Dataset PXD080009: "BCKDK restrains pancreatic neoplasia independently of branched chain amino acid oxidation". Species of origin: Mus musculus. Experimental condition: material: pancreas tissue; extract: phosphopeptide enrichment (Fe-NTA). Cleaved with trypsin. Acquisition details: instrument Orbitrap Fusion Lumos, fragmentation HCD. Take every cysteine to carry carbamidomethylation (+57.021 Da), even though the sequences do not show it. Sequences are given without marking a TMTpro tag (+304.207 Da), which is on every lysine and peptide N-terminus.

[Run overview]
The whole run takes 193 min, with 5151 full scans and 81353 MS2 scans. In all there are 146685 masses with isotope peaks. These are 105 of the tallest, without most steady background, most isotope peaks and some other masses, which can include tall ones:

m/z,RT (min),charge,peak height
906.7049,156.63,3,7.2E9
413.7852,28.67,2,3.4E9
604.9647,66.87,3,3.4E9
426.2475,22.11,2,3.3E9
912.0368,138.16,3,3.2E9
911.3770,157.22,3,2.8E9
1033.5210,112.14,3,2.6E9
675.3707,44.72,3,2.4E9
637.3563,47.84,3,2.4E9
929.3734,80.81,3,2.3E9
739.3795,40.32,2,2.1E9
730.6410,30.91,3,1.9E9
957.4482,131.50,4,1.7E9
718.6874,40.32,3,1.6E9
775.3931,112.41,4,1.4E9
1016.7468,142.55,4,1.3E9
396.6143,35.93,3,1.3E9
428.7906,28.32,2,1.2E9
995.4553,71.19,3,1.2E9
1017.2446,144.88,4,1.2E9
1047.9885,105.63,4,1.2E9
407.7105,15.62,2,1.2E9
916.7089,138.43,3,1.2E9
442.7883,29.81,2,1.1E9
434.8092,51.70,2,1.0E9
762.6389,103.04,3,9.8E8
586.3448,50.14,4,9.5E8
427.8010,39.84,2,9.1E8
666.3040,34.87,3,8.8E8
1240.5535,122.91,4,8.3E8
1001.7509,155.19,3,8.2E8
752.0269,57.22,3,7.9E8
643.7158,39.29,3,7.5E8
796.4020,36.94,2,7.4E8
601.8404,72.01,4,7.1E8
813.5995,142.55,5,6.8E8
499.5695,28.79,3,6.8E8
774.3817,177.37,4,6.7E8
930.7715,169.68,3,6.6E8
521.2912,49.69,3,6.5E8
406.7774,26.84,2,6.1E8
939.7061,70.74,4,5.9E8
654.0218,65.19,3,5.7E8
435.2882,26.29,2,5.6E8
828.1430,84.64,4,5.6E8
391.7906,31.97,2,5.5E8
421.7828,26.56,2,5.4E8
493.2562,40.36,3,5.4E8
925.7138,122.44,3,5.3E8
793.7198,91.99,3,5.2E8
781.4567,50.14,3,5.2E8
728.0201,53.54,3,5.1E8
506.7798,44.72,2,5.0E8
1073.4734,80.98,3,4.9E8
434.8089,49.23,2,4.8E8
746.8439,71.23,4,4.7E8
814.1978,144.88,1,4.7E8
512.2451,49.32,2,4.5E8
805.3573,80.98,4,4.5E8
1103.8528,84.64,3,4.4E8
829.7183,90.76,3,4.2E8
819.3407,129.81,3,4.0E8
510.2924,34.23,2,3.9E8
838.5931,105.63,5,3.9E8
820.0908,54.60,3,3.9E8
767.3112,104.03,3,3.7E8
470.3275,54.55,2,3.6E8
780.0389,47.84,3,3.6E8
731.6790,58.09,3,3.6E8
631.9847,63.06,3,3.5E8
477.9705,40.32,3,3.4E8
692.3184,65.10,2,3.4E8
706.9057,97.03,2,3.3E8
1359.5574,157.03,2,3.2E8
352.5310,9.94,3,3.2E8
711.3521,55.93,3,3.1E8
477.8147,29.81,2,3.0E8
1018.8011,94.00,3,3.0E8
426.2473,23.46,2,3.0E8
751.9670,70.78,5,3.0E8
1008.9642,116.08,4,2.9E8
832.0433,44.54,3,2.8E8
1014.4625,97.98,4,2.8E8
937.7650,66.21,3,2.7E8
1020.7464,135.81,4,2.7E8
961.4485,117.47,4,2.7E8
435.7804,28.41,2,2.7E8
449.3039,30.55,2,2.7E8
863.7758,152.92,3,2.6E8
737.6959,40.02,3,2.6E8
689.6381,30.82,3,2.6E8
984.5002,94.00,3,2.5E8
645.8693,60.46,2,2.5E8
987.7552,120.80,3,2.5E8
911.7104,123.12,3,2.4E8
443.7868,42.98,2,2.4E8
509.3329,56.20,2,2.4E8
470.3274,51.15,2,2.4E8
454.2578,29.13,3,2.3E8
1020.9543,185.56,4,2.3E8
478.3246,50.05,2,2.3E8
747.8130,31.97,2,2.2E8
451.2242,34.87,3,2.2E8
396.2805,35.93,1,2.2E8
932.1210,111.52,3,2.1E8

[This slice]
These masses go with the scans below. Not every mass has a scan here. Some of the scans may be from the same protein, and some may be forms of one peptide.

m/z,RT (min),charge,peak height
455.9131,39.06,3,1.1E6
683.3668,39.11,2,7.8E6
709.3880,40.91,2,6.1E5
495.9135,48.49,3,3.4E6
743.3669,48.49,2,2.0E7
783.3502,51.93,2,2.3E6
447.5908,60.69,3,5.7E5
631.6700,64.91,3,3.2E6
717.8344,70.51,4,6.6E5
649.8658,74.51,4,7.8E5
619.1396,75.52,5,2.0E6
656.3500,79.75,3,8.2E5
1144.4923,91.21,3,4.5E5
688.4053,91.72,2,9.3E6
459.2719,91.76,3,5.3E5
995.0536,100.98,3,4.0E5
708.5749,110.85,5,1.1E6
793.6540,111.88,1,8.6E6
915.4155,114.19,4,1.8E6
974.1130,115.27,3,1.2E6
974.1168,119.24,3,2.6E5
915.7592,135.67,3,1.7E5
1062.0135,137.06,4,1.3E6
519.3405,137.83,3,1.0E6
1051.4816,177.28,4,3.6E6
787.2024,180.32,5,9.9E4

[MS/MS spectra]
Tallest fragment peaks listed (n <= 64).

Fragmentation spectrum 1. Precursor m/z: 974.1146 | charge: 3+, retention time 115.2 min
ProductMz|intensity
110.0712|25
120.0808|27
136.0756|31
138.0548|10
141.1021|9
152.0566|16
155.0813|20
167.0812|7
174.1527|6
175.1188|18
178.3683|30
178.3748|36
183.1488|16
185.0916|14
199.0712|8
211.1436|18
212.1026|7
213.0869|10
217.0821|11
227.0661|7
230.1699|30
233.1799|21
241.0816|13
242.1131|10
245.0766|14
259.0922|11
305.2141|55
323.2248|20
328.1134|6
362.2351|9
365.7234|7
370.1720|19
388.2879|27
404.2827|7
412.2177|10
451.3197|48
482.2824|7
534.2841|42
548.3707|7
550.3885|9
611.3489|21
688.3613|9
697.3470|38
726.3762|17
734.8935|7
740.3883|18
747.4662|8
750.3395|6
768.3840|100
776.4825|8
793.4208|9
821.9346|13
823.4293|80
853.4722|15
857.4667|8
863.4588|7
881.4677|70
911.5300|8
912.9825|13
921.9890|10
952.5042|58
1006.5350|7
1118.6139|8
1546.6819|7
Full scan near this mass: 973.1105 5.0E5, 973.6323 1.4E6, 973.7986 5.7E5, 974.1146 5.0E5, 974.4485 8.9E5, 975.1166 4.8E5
Peptide candidates:
* GGDYALAPGS(+79.97)QTSDLS(+79.97)LPDCK, 50%
* GGDYALAPGSQTS(+79.97)DLS(+79.97)LPDCK, 25%
* GGDYALAPGSQT(+79.97)SDLS(+79.97)LPDCK, 10%
* GGDYALAPGS(+79.97)QTS(+79.97)DLSLPDCK, 5%
Source protein: H-2 class I histocompatibility antigen, K-Q alpha chain (H2-K1, P14428)
Interpreted peaks (first sequence): 136.0756 -> imm(Y), 155.0813 -> internal-PG, 183.1488 -> internal-LP-CO, 185.0916 -> internal-PD-CO, 211.1436 -> internal-LP, 213.0869 -> internal-PD, 305.2141 -> cleaved tag, 362.2351 -> b1, 412.2177 -> y4²⁺, 451.3197 -> y1, 534.2841 -> b3, 611.3489 -> y2, 697.3470 -> b4, 726.3762 -> y3, 740.3883 -> a5, 768.3840 -> b5, 823.4293 -> y4, 853.4722 -> a6, 863.4588 -> b6-H2O, 881.4677 -> b6, 952.5042 -> b7, 1118.6139 -> y7-H3PO4

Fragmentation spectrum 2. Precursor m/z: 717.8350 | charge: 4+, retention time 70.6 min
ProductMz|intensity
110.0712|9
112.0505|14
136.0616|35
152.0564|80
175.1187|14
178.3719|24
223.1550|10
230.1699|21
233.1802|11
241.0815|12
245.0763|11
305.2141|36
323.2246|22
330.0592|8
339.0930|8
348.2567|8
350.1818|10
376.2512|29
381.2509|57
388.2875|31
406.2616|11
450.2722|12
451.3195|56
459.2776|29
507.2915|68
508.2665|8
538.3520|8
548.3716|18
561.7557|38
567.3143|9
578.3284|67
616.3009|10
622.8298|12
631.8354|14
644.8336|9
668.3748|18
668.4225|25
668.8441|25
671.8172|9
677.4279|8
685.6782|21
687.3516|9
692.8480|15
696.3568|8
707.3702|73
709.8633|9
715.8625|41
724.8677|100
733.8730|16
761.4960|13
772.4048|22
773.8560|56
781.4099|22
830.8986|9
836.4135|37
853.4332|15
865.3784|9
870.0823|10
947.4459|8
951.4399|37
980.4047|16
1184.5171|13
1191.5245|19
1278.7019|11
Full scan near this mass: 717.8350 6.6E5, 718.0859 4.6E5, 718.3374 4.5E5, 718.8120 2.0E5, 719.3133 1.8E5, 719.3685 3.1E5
Peptide candidates:
* AMAEEDNGSIGEETDSS(+79.97)PGRK, 70%
* AMAEEDNGSIGEETDS(+79.97)SPGRK, 25%
Source protein: Stromal interaction molecule 1 (Stim1, P70302)
Interpreted peaks (first sequence): 245.0763 -> internal-ED, 305.2141 -> cleaved tag, 348.2567 -> a1, 376.2512 -> b1, 381.2509 -> y4²⁺, 451.3195 -> y1, 459.2776 -> y6-H3PO4²⁺, 507.2915 -> b2, 508.2665 -> y6²⁺, 567.3143 -> y8-H3PO4²⁺, 578.3284 -> b3, 616.3009 -> y8²⁺, 631.8354 -> y9-H3PO4²⁺, 671.8172 -> y9-H2O²⁺, 696.3568 -> y10-H3PO4²⁺, 707.3702 -> b4, 724.8677 -> y11-H3PO4²⁺, 761.4960 -> y4, 773.8560 -> y11²⁺, 781.4099 -> y12-H3PO4²⁺, 836.4135 -> b5, 853.4332 -> y14-H3PO4²⁺, 951.4399 -> b6, 1191.5245 -> b9-H2O

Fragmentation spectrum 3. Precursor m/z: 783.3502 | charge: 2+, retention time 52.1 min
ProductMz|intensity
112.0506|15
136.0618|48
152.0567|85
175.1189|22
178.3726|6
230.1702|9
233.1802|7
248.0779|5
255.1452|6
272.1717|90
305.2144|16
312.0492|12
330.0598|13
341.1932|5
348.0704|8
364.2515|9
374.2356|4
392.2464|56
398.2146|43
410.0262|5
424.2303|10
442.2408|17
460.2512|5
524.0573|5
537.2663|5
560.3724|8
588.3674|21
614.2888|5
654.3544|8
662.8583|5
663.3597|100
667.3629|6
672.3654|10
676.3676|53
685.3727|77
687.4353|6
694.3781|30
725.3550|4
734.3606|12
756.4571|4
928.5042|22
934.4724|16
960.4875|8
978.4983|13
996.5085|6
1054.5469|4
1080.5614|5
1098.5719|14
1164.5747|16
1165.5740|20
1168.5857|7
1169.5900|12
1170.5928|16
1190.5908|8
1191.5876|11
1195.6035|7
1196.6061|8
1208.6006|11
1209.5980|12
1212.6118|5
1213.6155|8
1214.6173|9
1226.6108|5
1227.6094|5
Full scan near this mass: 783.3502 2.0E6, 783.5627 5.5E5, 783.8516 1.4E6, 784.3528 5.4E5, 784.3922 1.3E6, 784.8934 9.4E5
Peptide candidates:
* SPVVS(+79.97)GDTS(+79.97)PR, 98%
Source protein: Microtubule-associated protein tau (Mapt, P10637)
Interpreted peaks: 175.1189 -> y1, 255.1452 -> y2-NH3, 272.1717 -> y2, 305.2144 -> cleaved tag, 341.1932 -> y3-H3PO4, 364.2515 -> a1, 392.2464 -> b1, 442.2408 -> y4-H3PO4, 560.3724 -> a3, 588.3674 -> b3, 614.2888 -> y6-H3PO4, 687.4353 -> b4, 734.3606 -> p-H3PO4²⁺, 756.4571 -> b5-H3PO4, 928.5042 -> b7-H3PO4

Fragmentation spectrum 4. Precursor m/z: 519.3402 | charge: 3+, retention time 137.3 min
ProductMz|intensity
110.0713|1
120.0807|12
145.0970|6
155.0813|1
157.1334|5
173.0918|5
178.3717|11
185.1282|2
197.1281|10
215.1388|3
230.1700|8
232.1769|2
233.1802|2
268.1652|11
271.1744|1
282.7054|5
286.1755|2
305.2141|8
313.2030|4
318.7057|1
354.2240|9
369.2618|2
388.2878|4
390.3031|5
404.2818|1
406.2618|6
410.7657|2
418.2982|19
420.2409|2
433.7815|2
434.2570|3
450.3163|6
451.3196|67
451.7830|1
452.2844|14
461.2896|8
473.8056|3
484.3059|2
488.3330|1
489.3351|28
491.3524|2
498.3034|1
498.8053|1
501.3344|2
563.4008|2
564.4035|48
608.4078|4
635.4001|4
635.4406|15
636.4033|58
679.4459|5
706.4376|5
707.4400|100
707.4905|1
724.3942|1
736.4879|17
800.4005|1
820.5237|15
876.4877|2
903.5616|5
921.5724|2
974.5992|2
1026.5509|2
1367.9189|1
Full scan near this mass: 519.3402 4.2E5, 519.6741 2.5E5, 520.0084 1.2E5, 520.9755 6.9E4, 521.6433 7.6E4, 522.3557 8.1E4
Peptide candidates:
* IAFAITAIK, 99%
Source protein: Small ribosomal subunit protein uS13 (Rps18, P62270)
Interpreted peaks: 120.0807 -> imm(F), 145.0970 -> internal-TA-CO, 155.0813 -> internal-TA-H2O, 157.1334 -> internal-AI-CO, 173.0918 -> internal-TA, 185.1282 -> internal-AI, 197.1281 -> internal-IT-H2O, 215.1388 -> internal-IT, 268.1652 -> internal-AIT-H2O, 282.7054 -> y2²⁺, 286.1755 -> internal-AIT, 305.2141 -> cleaved tag, 390.3031 -> a1, 418.2982 -> b1, 451.3196 -> y1, 489.3351 -> b2, 564.4035 -> y2, 608.4078 -> a3, 635.4406 -> y3, 636.4033 -> b3, 679.4459 -> a4, 707.4400 -> b4, 736.4879 -> y4, 820.5237 -> b5, 903.5616 -> b6-H2O, 921.5724 -> b6, 974.5992 -> b7-H2O

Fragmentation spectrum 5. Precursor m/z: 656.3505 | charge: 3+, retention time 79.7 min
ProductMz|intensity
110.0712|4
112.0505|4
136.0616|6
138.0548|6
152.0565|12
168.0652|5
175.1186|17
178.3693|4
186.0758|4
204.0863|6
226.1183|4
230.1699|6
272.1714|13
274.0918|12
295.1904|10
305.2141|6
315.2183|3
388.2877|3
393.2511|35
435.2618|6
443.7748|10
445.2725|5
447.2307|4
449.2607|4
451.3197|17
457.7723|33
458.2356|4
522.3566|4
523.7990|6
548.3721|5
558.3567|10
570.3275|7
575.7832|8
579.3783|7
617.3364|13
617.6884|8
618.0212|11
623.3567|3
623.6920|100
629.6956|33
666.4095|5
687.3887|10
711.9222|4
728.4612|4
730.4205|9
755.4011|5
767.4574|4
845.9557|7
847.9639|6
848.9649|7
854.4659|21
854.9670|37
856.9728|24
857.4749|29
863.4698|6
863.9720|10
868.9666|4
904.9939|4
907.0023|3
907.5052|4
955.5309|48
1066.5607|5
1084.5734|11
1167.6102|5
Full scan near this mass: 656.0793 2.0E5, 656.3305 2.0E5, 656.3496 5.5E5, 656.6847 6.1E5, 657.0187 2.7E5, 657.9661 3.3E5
Peptide candidates:
* QRLT(+79.97)EPQLGLGSQR, 99%
Source protein: Stromal interaction molecule 1 (Stim1, P70302)
Interpreted peaks: 175.1186 -> y1, 226.1183 -> internal-PQ, 295.1904 -> b2²⁺, 305.2141 -> cleaved tag, 393.2511 -> b4-H3PO4²⁺, 447.2307 -> y4, 457.7723 -> b5-H3PO4²⁺, 570.3275 -> b7-H3PO4²⁺, 617.3364 -> y6, 623.6920 -> p-H3PO4³⁺, 711.9222 -> b10-H3PO4²⁺, 730.4205 -> y7, 955.5309 -> y9, 1066.5607 -> y10-H2O, 1084.5734 -> y10, 1167.6102 -> y11-H3PO4

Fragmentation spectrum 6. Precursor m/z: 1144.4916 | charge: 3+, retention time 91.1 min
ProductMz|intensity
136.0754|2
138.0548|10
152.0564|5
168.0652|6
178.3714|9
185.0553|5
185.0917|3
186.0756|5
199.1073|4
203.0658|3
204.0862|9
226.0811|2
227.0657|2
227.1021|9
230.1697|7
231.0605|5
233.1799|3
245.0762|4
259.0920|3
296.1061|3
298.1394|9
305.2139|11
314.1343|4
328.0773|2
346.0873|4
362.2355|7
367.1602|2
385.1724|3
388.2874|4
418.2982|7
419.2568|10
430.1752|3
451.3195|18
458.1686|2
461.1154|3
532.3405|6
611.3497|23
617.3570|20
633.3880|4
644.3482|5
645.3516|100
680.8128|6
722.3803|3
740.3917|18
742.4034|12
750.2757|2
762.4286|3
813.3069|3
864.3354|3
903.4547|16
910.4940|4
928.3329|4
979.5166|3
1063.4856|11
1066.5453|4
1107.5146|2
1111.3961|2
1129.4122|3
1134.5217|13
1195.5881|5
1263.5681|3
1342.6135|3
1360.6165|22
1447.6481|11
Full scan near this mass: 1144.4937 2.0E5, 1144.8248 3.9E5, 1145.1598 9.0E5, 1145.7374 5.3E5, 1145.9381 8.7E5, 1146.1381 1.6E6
Peptide candidates:
* GGPEPPASS(+79.97)EM(+15.99)DDNSLSPEACYECK, 45%
* GGPEPPAS(+79.97)SEM(+15.99)DDNSLSPEACYECK, 40%
* GGPEPPASSEM(+15.99)DDNS(+79.97)LSPEACYECK, 10%
Source protein: Fibrillin-1 (Fbn1, Q61554)
Interpreted peaks (first sequence): 136.0754 -> imm(Y), 185.0917 -> internal-SP, 199.1073 -> internal-PE-CO, 203.0658 -> internal-DD-CO, 227.1021 -> internal-PE, 231.0605 -> internal-DD, 298.1394 -> internal-PEA, 305.2139 -> cleaved tag, 314.1343 -> internal-SPE, 362.2355 -> b1, 385.1724 -> internal-SPEA, 419.2568 -> b2, 451.3195 -> y1, 458.1686 -> internal-PEAC, 611.3497 -> y2, 617.3570 -> a4, 645.3516 -> b4, 680.8128 -> y8²⁺, 722.3803 -> y3-H2O, 740.3917 -> y3, 742.4034 -> b5, 750.2757 -> internal-PEACYE, 903.4547 -> y4, 910.4940 -> b7, 979.5166 -> b8-H2O, 1063.4856 -> y5, 1066.5453 -> b9-H3PO4, 1134.5217 -> y6, 1195.5881 -> b10-H3PO4, 1263.5681 -> y7, 1342.6135 -> b11-H3PO4, 1360.6165 -> y8, 1447.6481 -> y9

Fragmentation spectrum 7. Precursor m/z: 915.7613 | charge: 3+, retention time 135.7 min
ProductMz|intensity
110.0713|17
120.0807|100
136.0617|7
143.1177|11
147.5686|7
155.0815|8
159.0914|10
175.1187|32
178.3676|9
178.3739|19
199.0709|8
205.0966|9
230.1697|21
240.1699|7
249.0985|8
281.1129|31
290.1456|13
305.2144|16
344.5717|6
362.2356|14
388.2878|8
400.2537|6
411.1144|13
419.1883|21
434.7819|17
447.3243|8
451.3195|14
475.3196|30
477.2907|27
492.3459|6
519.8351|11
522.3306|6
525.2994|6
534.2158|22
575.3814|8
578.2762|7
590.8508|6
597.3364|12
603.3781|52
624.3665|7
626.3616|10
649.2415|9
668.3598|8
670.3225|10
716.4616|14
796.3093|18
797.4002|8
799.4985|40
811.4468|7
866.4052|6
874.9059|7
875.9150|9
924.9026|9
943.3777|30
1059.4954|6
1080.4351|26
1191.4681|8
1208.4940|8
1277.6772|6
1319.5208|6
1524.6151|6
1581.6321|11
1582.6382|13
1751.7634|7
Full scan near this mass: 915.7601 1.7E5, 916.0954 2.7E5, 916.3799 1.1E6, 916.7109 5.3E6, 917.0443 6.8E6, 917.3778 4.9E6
Peptide candidates:
* GLQLT(+79.97)PGIGGMQQHFFDDEDR, 99%
Source protein: Nucleoprotein TPR (Tpr, F6ZDS4)
Interpreted peaks: 110.0713 -> imm(H), 120.0807 -> imm(F), 155.0815 -> internal-PG, 175.1187 -> y1, 290.1456 -> y2, 305.2144 -> cleaved tag, 362.2356 -> b1, 419.1883 -> y3, 447.3243 -> a2, 475.3196 -> b2, 534.2158 -> y4, 575.3814 -> a3, 603.3781 -> b3, 649.2415 -> y5, 716.4616 -> b4, 796.3093 -> y6, 799.4985 -> b5-H3PO4, 924.9026 -> y16²⁺, 943.3777 -> y7, 1080.4351 -> y8, 1191.4681 -> y9-NH3, 1208.4940 -> y9, 1319.5208 -> y10-NH3, 1524.6151 -> y12, 1581.6321 -> y13, 1582.6382 -> y13 iso1

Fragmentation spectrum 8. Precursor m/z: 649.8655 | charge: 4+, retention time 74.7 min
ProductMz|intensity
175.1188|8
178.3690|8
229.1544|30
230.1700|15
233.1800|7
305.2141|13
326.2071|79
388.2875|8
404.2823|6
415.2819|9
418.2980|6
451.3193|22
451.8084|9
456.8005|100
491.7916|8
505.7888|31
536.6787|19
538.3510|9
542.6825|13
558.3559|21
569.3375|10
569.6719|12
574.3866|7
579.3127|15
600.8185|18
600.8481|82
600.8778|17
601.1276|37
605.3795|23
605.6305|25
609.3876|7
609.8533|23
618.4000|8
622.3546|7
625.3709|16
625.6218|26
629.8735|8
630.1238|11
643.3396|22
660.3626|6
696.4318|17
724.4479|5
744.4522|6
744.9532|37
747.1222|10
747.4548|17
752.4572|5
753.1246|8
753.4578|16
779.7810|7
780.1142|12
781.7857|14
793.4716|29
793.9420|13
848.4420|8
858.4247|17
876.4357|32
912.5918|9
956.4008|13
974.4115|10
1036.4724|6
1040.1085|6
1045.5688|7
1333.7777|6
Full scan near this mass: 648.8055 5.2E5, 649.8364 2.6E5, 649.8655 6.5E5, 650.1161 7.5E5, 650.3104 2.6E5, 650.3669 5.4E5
Peptide candidates:
* VAVVRT(+79.97)PPKS(+79.97)PSASK, 99%
Source protein: Microtubule-associated protein tau (Mapt, P10637)
Interpreted peaks: 305.2141 -> cleaved tag, 404.2823 -> b1, 415.2819 -> b5²⁺, 451.3193 -> y1, 456.8005 -> b6-H3PO4²⁺, 505.7888 -> b6²⁺, 538.3510 -> y2, 574.3866 -> b3, 609.3876 -> y3, 625.3709 -> p-H3PO4⁴⁺, 625.6218 -> p-H3PO4⁴⁺ iso1, 744.9532 -> y9-H3PO4²⁺, 793.4716 -> y5, 793.9420 -> y9²⁺, 912.5918 -> b6-H3PO4

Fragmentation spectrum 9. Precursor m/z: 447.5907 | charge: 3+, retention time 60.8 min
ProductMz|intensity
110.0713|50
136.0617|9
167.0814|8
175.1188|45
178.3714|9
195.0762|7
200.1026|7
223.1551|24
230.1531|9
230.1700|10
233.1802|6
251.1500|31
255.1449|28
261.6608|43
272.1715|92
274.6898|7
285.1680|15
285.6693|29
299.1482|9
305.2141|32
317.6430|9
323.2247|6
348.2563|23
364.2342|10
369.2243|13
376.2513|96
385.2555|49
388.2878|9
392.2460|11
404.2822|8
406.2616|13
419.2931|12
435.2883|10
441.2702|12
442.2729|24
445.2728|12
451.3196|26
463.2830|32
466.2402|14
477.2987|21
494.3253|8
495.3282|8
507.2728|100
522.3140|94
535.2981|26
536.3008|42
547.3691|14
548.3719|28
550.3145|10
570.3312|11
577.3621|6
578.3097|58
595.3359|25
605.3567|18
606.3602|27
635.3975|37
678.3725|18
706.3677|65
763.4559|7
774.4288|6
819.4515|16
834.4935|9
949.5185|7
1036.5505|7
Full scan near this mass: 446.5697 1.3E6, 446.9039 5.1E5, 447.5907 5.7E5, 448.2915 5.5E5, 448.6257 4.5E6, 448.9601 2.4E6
Peptide candidates:
* SDAQIHIPR, 99%
Source protein: Alpha-1-antitrypsin 1-4 (Serpina1d, Q00897)
Interpreted peaks: 110.0713 -> imm(H), 175.1188 -> y1, 200.1026 -> internal-AQ, 223.1551 -> internal-IH-CO, 251.1500 -> internal-IH, 255.1449 -> y2-NH3, 261.6608 -> y4²⁺, 272.1715 -> y2, 305.2141 -> cleaved tag, 364.2342 -> internal-IHI, 385.2555 -> y3, 392.2460 -> b1, 507.2728 -> b2, 522.3140 -> y4, 535.2981 -> b7²⁺, 550.3145 -> a3, 578.3097 -> b3, 635.3975 -> y5, 678.3725 -> a4, 706.3677 -> b4, 763.4559 -> y6, 819.4515 -> b5, 834.4935 -> y7, 949.5185 -> y8

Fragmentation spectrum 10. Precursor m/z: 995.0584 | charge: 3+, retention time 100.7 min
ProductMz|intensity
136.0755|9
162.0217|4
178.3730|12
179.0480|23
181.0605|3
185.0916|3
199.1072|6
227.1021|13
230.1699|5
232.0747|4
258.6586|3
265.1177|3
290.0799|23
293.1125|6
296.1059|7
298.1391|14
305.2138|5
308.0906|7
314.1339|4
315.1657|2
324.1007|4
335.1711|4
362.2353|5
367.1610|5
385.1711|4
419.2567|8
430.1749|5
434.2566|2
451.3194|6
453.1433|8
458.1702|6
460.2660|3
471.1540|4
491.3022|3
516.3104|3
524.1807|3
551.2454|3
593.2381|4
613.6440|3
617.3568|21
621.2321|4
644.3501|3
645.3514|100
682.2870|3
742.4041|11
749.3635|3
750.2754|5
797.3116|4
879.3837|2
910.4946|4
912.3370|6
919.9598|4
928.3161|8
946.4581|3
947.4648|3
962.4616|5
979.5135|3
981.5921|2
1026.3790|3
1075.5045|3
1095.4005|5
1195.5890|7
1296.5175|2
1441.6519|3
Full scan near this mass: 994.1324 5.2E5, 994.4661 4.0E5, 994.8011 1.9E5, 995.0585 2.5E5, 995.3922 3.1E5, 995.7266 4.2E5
Peptide candidates:
* GGPEPPASS(+79.97)EMDDNSLSPEACYEC, 40%
* GGPEPPAS(+79.97)SEMDDNSLSPEACYEC, 30%
* GGPEPPASSEMDDNSLS(+79.97)PEACYEC, 15%
* GGPEPPASSEMDDNS(+79.97)LSPEACYEC, 15%
Source protein: Fibrillin-1 (Fbn1, Q61554)
Interpreted peaks (first sequence): 136.0755 -> imm(Y), 179.0480 -> y1, 185.0916 -> internal-SP, 199.1072 -> internal-PE-CO, 227.1021 -> internal-PE, 232.0747 -> internal-AC, 265.1177 -> internal-YE-CO, 290.0799 -> y2-H2O, 293.1125 -> internal-YE, 296.1059 -> internal-CY-CO, 298.1391 -> internal-PEA, 305.2138 -> cleaved tag, 308.0906 -> y2, 314.1339 -> internal-SPE, 315.1657 -> internal-NSL, 324.1007 -> internal-CY, 362.2353 -> b1, 385.1711 -> internal-SPEA, 419.2567 -> b2, 453.1433 -> y3-H2O, 458.1702 -> internal-PEAC, 471.1540 -> y3, 516.3104 -> b3, 524.1807 -> internal-EACY, 617.3568 -> a4, 621.2321 -> internal-PEACY, 645.3514 -> b4, 742.4041 -> b5, 750.2754 -> internal-PEACYE, 910.4946 -> b7, 928.3161 -> y7, 979.5135 -> b8-H2O, 1195.5890 -> b10-H3PO4, 1441.6519 -> b12-H3PO4

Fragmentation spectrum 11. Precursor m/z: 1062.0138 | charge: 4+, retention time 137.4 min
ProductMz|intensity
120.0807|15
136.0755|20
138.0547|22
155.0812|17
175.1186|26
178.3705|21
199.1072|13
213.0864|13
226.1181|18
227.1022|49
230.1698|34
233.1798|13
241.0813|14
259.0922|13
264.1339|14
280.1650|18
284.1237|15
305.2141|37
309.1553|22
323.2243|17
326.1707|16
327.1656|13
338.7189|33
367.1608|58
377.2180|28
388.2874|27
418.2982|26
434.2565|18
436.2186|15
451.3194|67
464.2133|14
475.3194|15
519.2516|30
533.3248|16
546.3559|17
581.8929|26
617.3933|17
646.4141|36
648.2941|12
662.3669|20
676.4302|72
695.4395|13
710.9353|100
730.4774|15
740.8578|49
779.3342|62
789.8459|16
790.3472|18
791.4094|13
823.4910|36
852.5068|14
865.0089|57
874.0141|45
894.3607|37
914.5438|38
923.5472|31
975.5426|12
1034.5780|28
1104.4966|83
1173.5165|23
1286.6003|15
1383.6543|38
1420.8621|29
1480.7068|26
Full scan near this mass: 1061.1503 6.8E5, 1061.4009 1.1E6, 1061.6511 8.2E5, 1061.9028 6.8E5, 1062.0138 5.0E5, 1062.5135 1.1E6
Peptide candidates:
* LQALKEEPQTVPEMPGET(+79.97)PPLS(+79.97)PIDMESQER, 75%
* LQALKEEPQT(+79.97)VPEMPGETPPLS(+79.97)PIDMESQER, 20%
Source protein: Transcription factor Jun (Jun, P05627)
Interpreted peaks (first sequence): 155.0812 -> internal-PG, 175.1186 -> y1, 199.1072 -> internal-EP-CO, 226.1181 -> internal-PQ, 227.1022 -> internal-EP, 241.0813 -> internal-EE-H2O, 259.0922 -> internal-EE, 284.1237 -> internal-PGE, 305.2141 -> cleaved tag, 309.1553 -> internal-PQT-H2O, 326.1707 -> internal-VPE, 327.1656 -> internal-PQT, 418.2982 -> b1, 519.2516 -> y4, 546.3559 -> b2, 581.8929 -> b5²⁺, 617.3933 -> b3, 646.4141 -> b6²⁺, 648.2941 -> y5, 710.9353 -> b7²⁺, 730.4774 -> b4, 740.8578 -> y13-H3PO4²⁺, 779.3342 -> y6, 789.8459 -> y13²⁺, 790.3472 -> y13²⁺ iso1, 823.4910 -> b9²⁺, 865.0089 -> b10-H2O²⁺, 874.0141 -> b10²⁺, 894.3607 -> y7, 914.5438 -> b11-H2O²⁺, 923.5472 -> b11²⁺, 1104.4966 -> y9, 1173.5165 -> y10-H3PO4, 1286.6003 -> y11-H3PO4, 1383.6543 -> y12-H3PO4, 1420.8621 -> b7, 1480.7068 -> y13-H3PO4

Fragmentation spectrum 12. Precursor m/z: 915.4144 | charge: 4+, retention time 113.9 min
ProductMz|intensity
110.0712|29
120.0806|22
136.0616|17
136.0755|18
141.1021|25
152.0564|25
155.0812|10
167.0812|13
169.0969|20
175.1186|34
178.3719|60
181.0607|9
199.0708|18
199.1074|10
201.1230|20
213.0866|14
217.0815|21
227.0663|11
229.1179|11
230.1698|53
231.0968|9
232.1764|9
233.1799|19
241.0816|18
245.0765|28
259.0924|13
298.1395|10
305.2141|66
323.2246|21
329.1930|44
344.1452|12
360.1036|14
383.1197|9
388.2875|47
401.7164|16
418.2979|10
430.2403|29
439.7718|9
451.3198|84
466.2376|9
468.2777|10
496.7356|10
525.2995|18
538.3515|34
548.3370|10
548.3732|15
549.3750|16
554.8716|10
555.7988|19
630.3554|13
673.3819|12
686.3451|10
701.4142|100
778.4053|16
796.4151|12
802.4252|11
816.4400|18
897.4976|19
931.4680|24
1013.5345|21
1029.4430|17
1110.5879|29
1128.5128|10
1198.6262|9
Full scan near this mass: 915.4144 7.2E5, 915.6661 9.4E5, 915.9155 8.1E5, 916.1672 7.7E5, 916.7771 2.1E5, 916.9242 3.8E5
Peptide candidates:
* LGS(+79.97)EEEVDEDLTVDESSQDSPPSQASLTPGR, 90%
Source protein: Microtubule-associated protein tau (Mapt, P10637)
Interpreted peaks: 175.1186 -> y1, 305.2141 -> cleaved tag, 329.1930 -> y3, 418.2979 -> b1, 430.2403 -> y4, 555.7988 -> y11²⁺, 630.3554 -> y6, 673.3819 -> b4-H3PO4, 802.4252 -> b5-H3PO4, 931.4680 -> b6-H3PO4, 1013.5345 -> y10, 1029.4430 -> b6, 1110.5879 -> y11, 1128.5128 -> b7

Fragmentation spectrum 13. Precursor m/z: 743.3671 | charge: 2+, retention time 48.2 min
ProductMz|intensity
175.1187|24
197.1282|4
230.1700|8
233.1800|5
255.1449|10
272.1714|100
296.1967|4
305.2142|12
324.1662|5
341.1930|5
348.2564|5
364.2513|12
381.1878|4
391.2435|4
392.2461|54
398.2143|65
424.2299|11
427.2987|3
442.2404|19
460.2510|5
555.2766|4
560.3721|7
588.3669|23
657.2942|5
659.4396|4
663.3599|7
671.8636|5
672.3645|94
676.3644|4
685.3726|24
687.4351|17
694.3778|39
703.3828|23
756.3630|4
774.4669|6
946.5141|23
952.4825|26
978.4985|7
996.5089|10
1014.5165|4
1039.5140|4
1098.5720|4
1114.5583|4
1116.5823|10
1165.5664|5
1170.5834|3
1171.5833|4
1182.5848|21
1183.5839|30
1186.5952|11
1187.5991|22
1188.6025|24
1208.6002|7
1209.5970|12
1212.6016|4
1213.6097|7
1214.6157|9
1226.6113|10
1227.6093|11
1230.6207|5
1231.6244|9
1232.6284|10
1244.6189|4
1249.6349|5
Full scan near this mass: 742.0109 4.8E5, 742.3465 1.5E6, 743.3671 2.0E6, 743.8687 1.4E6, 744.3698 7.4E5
Relative to scan 3, this peptide measures about 79.97 Da lighter. Shared peaks include that scan's b1, b3, b4, y1 and y2.
Peptide candidates:
* SPVVSGDTS(+79.97)PR, 99%
Source protein: Microtubule-associated protein tau (Mapt, P10637)
Interpreted peaks: 175.1187 -> y1, 255.1449 -> y2-NH3, 272.1714 -> y2, 296.1967 -> internal-PVV, 305.2142 -> cleaved tag, 341.1930 -> y3-H3PO4, 364.2513 -> a1, 392.2461 -> b1, 442.2404 -> y4-H3PO4, 555.2766 -> internal-PVVSGD, 560.3721 -> a3, 588.3669 -> b3, 659.4396 -> a4, 687.4351 -> b4, 694.3778 -> p-H3PO4²⁺, 774.4669 -> b5, 946.5141 -> b7, 996.5089 -> y10-H3PO4, 1116.5823 -> b9-H3PO4

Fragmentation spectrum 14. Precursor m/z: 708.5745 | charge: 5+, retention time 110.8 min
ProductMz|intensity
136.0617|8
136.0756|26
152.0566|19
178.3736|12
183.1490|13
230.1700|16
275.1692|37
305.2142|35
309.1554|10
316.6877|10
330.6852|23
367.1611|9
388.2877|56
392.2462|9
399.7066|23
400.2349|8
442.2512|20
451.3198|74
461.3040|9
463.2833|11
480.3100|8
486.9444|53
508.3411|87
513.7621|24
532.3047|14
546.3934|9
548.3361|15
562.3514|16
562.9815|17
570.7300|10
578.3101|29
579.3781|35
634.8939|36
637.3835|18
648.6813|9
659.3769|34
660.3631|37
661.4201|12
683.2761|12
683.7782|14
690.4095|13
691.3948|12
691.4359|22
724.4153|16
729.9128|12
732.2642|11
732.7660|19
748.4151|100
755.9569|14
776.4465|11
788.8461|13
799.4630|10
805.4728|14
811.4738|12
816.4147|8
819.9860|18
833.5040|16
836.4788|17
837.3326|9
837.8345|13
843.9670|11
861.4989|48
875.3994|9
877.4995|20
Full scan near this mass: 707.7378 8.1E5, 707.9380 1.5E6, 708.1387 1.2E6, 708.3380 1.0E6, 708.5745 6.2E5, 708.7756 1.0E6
Peptide candidates:
* SAS(+79.97)QSS(+79.97)LDKLDQELKEQQK, 55%
* SAS(+79.97)QS(+79.97)SLDKLDQELKEQQK, 40%
Source protein: C-Jun-amino-terminal kinase-interacting protein 4 (Spag9, Q58A65)
Interpreted peaks (first sequence): 305.2142 -> cleaved tag, 392.2462 -> b1, 451.3198 -> y1, 463.2833 -> b2, 532.3047 -> b3-H3PO4, 562.3514 -> y2-NH3, 579.3781 -> y2, 634.8939 -> y5²⁺, 660.3631 -> b4-H3PO4, 661.4201 -> internal-LDK, 690.4095 -> y3-NH3, 691.4359 -> y6²⁺, 755.9569 -> y7²⁺, 776.4465 -> internal-DKLD, 805.4728 -> y12³⁺, 811.4738 -> y8-NH3²⁺, 819.9860 -> y8²⁺, 836.4788 -> y4, 877.4995 -> y9²⁺

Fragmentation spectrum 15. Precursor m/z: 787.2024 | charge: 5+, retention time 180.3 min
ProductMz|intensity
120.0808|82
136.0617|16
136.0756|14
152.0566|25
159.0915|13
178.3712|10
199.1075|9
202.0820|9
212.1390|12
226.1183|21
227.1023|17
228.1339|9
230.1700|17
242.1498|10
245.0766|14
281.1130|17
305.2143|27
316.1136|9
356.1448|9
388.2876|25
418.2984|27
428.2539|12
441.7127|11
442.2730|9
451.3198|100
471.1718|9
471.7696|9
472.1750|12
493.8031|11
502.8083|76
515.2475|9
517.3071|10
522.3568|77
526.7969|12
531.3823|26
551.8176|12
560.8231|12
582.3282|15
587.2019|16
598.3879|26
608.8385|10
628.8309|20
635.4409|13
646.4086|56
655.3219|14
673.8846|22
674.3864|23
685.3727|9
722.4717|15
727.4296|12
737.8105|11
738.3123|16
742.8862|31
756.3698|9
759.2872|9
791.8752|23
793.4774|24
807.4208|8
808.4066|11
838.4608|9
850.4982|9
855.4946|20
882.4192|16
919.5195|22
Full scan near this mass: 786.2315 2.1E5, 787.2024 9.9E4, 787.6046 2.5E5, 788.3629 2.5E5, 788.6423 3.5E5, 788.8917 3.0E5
Peptide candidates:
* HLSNVSSTGS(+79.97)IDMVDSPQLATLADEVSASLAK, 35%
* HLSNVSS(+79.97)TGSIDMVDSPQLATLADEVSASLAK, 30%
* HLSNVSST(+79.97)GSIDMVDSPQLATLADEVSASLAK, 15%
Source protein: Microtubule-associated protein tau (Mapt, P10637)
Interpreted peaks (first sequence): 305.2143 -> cleaved tag, 316.1136 -> internal-ADE, 428.2539 -> b5²⁺, 442.2730 -> b1, 451.3198 -> y1, 471.7696 -> b6²⁺, 522.3568 -> y2, 628.8309 -> b10-H3PO4²⁺, 635.4409 -> y3, 685.3727 -> b11-H3PO4²⁺, 722.4717 -> y4, 742.8862 -> b12-H3PO4²⁺, 791.8752 -> b12²⁺, 808.4066 -> b13-H3PO4²⁺, 855.4946 -> b5

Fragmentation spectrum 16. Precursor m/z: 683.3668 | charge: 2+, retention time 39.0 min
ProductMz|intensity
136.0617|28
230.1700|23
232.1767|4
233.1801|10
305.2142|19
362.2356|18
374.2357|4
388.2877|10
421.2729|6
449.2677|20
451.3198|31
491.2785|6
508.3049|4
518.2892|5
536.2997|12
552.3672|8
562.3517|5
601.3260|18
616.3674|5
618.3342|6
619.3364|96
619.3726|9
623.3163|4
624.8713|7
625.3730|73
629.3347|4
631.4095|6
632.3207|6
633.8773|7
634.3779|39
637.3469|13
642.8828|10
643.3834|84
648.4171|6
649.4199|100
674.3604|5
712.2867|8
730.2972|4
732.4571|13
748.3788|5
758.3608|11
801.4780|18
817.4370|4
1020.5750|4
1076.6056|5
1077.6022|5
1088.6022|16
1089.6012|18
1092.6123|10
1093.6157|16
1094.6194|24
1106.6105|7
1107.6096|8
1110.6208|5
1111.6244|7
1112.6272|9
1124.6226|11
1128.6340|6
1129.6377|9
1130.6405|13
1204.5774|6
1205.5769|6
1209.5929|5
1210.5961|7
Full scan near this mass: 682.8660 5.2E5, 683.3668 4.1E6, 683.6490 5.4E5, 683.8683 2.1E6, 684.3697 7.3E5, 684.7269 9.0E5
Peptide candidates:
* GSST(+79.97)PTK, 98%
Source protein: C-Jun-amino-terminal kinase-interacting protein 4 (Spag9, Q58A65)
Interpreted peaks: 305.2142 -> cleaved tag, 362.2356 -> b1, 421.2729 -> a2, 449.2677 -> b2, 451.3198 -> y1, 508.3049 -> a3, 518.2892 -> b3-H2O, 536.2997 -> b3, 552.3672 -> y2, 619.3364 -> b4-H3PO4, 631.4095 -> y3-H2O, 634.3779 -> p-H3PO4²⁺, 649.4199 -> y3, 674.3604 -> p-H2O²⁺, 732.4571 -> y4-H3PO4, 817.4370 -> b6-H3PO4

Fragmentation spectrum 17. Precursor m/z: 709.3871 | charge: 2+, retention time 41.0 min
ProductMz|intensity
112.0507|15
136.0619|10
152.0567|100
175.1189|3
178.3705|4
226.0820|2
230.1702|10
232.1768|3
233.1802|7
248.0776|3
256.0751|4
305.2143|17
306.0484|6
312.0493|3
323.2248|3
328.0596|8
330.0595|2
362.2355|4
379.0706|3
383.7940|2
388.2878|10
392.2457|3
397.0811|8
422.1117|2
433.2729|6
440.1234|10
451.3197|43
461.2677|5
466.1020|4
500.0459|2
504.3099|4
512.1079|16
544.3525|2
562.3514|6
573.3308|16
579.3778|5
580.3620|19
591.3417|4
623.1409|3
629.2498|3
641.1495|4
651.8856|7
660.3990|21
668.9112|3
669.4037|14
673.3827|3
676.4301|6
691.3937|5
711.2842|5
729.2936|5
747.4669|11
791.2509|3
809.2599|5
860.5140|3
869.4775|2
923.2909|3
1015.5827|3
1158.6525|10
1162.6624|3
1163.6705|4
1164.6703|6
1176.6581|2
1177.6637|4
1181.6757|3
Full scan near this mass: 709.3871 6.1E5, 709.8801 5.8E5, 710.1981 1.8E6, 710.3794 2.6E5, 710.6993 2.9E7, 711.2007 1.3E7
Peptide candidates:
* GAAS(+79.97)PAQK, 99%
Source protein: Microtubule-associated protein tau (Mapt, P10637)
Interpreted peaks: 305.2143 -> cleaved tag, 362.2355 -> b1, 433.2729 -> b2, 451.3197 -> y1, 504.3099 -> b3, 562.3514 -> y2-NH3, 573.3308 -> b4-H3PO4, 579.3778 -> y2, 660.3990 -> p-H3PO4²⁺, 747.4669 -> y4, 869.4775 -> b7-H3PO4

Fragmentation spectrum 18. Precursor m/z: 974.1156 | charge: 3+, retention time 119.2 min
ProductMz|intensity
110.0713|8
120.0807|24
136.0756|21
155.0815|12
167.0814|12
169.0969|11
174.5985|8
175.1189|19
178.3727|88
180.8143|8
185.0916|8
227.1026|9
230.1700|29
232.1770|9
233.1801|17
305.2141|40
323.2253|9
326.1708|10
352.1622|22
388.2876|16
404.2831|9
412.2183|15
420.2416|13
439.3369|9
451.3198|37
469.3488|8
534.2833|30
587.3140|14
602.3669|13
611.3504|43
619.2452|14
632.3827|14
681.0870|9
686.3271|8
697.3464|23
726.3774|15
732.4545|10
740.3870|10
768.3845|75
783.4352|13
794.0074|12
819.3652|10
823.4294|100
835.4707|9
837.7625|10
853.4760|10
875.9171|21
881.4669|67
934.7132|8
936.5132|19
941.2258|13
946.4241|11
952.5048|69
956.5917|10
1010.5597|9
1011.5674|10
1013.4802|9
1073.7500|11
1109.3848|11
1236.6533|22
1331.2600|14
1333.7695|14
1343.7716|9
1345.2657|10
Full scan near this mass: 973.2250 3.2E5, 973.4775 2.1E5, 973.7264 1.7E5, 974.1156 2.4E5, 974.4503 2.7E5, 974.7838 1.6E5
Peptide candidates:
* GGDYALAPGS(+79.97)QTS(+79.97)DLSLPDCK, 30%
* GGDYALAPGS(+79.97)QTSDLS(+79.97)LPDCK, 25%
* GGDYALAPGS(+79.97)QT(+79.97)SDLSLPDCK, 15%
* GGDYALAPGSQTS(+79.97)DLS(+79.97)LPDCK, 15%
Source protein: H-2 class I histocompatibility antigen, K-Q alpha chain (H2-K1, P14428)
Interpreted peaks (first sequence): 136.0756 -> imm(Y), 155.0815 -> internal-PG, 169.0969 -> internal-AP, 305.2141 -> cleaved tag, 326.1708 -> internal-LPD, 412.2183 -> y4²⁺, 451.3198 -> y1, 534.2833 -> b3, 611.3504 -> y2, 697.3464 -> b4, 726.3774 -> y3, 740.3870 -> a5, 768.3845 -> b5, 823.4294 -> y4, 853.4760 -> a6, 881.4669 -> b6, 936.5132 -> y5, 952.5048 -> b7

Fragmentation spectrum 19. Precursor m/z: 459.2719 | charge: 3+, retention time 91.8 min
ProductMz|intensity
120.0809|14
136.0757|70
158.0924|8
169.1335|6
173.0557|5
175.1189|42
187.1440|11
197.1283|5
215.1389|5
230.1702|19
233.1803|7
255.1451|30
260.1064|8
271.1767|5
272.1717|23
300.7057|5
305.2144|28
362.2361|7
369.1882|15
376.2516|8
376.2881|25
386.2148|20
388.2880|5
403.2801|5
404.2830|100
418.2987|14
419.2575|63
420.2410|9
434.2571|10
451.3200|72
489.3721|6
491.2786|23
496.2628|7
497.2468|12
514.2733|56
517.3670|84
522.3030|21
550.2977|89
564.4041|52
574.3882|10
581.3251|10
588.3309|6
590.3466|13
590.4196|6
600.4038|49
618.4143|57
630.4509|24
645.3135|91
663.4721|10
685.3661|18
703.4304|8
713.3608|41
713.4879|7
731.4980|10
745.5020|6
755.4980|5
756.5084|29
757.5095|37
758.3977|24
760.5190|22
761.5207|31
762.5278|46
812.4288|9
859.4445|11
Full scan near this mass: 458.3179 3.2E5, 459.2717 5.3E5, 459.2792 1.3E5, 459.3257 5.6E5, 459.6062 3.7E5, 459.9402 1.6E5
Peptide candidates:
* VITIMQNPR, 99%
Source protein: Small ribosomal subunit protein uS13 (Rps18, P62270)
Interpreted peaks: 158.0924 -> y1-NH3, 175.1189 -> y1, 187.1440 -> internal-IT-CO, 197.1283 -> internal-IT-H2O, 215.1389 -> internal-IT, 255.1451 -> y2-NH3, 260.1064 -> internal-MQ, 272.1717 -> y2, 305.2144 -> cleaved tag, 369.1882 -> y3-NH3, 376.2881 -> a1, 386.2148 -> y3, 404.2830 -> b1, 489.3721 -> a2, 496.2628 -> y4-H2O, 497.2468 -> y4-NH3, 514.2733 -> y4, 517.3670 -> b2, 590.4196 -> a3, 600.4038 -> b3-H2O, 618.4143 -> b3, 645.3135 -> y5, 713.4879 -> b4-H2O, 731.4980 -> b4, 758.3977 -> y6, 859.4445 -> y7

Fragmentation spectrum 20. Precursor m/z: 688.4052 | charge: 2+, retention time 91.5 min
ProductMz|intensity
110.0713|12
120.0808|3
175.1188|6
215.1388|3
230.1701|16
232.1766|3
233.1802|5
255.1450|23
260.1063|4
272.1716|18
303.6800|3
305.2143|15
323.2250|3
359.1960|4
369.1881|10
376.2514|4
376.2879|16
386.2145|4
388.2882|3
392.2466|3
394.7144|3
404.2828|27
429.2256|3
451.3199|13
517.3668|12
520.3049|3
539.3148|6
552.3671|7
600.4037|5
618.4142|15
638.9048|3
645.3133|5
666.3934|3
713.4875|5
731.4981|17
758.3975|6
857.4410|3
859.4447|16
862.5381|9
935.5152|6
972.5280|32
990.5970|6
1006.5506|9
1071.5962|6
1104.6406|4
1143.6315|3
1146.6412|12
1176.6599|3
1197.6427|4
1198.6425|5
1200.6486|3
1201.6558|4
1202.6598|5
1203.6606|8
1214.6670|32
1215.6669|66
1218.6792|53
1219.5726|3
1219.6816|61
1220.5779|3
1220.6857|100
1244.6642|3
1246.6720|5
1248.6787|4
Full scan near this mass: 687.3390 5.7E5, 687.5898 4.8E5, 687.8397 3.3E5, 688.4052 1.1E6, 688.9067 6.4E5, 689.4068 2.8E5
The same neutral mass as scan 19, in a different charge state and at about the same time. Recurring here: that scan's b3, b4, y1, y2, y3, y5, y6 and y7.
Peptide candidates:
* VITIMQNPR, 99%
Source protein: Small ribosomal subunit protein uS13 (Rps18, P62270)
Interpreted peaks: 175.1188 -> y1, 255.1450 -> y2-NH3, 272.1716 -> y2, 305.2143 -> cleaved tag, 369.1881 -> y3-NH3, 376.2879 -> a1, 386.2145 -> y3, 404.2828 -> b1, 517.3668 -> b2, 600.4037 -> b3-H2O, 618.4142 -> b3, 645.3133 -> y5, 713.4875 -> b4-H2O, 731.4981 -> b4, 758.3975 -> y6, 859.4447 -> y7, 862.5381 -> b5, 972.5280 -> y8, 990.5970 -> b6, 1104.6406 -> b7

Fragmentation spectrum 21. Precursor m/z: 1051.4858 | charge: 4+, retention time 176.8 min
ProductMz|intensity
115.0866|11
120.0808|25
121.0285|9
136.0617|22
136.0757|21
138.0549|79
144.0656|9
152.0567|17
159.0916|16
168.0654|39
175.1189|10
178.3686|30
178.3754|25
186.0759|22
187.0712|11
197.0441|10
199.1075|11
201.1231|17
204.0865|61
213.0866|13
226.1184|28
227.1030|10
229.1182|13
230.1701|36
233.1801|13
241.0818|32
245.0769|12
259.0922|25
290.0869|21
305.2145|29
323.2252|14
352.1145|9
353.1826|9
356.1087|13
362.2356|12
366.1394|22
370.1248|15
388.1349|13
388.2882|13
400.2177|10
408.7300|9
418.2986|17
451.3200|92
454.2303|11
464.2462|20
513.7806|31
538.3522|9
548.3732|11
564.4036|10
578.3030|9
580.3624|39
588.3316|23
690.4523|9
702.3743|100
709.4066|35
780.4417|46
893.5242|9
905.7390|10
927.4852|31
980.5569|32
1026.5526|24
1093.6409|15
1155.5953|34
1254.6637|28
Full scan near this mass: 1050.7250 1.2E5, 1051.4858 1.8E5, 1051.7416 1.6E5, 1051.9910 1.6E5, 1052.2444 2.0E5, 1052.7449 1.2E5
Peptide candidates:
* GPENPQVEVLS(+79.97)EEEGEEEEEEEDILSLAEEK, 90%
Source protein: Ubiquitin carboxyl-terminal hydrolase 34 (Usp34, Q6ZQ93)
Interpreted peaks: 305.2145 -> cleaved tag, 362.2356 -> b1, 370.1248 -> internal-EEE-H2O, 388.1349 -> internal-EEE, 451.3200 -> y1, 454.2303 -> internal-PQVE, 580.3624 -> y2, 588.3316 -> b3, 702.3743 -> b4, 709.4066 -> y3, 780.4417 -> y4, 893.5242 -> y5, 927.4852 -> b6, 980.5569 -> y6, 1026.5526 -> b7, 1093.6409 -> y7, 1155.5953 -> b8, 1254.6637 -> b9

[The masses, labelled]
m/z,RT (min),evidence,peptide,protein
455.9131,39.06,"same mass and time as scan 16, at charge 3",GSST(+79.97)PTK,Spag9
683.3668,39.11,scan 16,GSST(+79.97)PTK,Spag9
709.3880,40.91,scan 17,GAAS(+79.97)PAQK,Mapt
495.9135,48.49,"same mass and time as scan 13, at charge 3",SPVVSGDTS(+79.97)PR,Mapt
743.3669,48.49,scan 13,SPVVSGDTS(+79.97)PR,Mapt
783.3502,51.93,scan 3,SPVVS(+79.97)GDTS(+79.97)PR,Mapt
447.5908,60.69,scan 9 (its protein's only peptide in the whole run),SDAQIHIPR,Serpina1d (rests on one peptide)
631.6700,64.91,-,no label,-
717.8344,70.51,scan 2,AMAEEDNGSIGEETDSS(+79.97)PGRK (site uncertain),Stim1
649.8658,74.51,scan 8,VAVVRT(+79.97)PPKS(+79.97)PSASK,Mapt
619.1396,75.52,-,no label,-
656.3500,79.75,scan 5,QRLT(+79.97)EPQLGLGSQR,Stim1
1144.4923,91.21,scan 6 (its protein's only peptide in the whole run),GGPEPPASS(+79.97)EM(+15.99)DDNSLSPEACYECK (site uncertain),Fbn1 (rests on one peptide)
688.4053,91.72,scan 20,VITIMQNPR,Rps18
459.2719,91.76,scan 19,VITIMQNPR,Rps18
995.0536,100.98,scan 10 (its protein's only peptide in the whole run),GGPEPPASS(+79.97)EMDDNSLSPEACYEC (site uncertain),Fbn1 (rests on one peptide)
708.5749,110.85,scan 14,SAS(+79.97)QSS(+79.97)LDKLDQELKEQQK (site uncertain),Spag9
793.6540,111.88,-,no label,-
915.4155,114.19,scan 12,LGS(+79.97)EEEVDEDLTVDESSQDSPPSQASLTPGR,Mapt
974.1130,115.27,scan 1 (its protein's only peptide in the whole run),GGDYALAPGS(+79.97)QTSDLS(+79.97)LPDCK (site uncertain),H2-K1 (rests on one peptide)
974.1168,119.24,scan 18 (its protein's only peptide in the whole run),GGDYALAPGS(+79.97)QTS(+79.97)DLSLPDCK (site uncertain),H2-K1 (rests on one peptide)
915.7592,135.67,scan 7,GLQLT(+79.97)PGIGGMQQHFFDDEDR,Tpr
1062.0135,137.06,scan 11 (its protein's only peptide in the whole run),LQALKEEPQTVPEMPGET(+79.97)PPLS(+79.97)PIDMESQER (site uncertain),Jun (rests on one peptide)
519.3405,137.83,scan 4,IAFAITAIK,Rps18
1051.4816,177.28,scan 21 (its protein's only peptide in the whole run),GPENPQVEVLS(+79.97)EEEGEEEEEEEDILSLAEEK,Usp34 (rests on one peptide)
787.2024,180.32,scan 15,HLSNVSSTGS(+79.97)IDMVDSPQLATLADEVSASLAK (site uncertain),Mapt

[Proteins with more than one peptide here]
- Scans 2 and 5: 2 peptides of Stromal interaction molecule 1 (Stim1, P70302). These scans cover residues 501-514 and 652-672 of its 685 residues.
- Scans 3, 8, 12, 13, 15 and 17: 5 peptides of Microtubule-associated protein tau (Mapt, P10637). These scans cover residues 186-216, 448-455, 518-532 and 688-730 of its 733 residues.
- Scans 4, 19 and 20: 2 peptides of Small ribosomal subunit protein uS13 (Rps18, P62270). These scans cover residues 26-34 and 67-75 of its 152 residues.
- Scans 6 and 10: 2 peptides of Fibrillin-1 (Fbn1, Q61554). These scans cover residues 2697-2721 of its 2873 residues.
- Scans 14 and 16: 2 peptides of C-Jun-amino-terminal kinase-interacting protein 4 (Spag9, Q58A65). These scans cover residues 362-368 and 728-746 of its 1321 residues.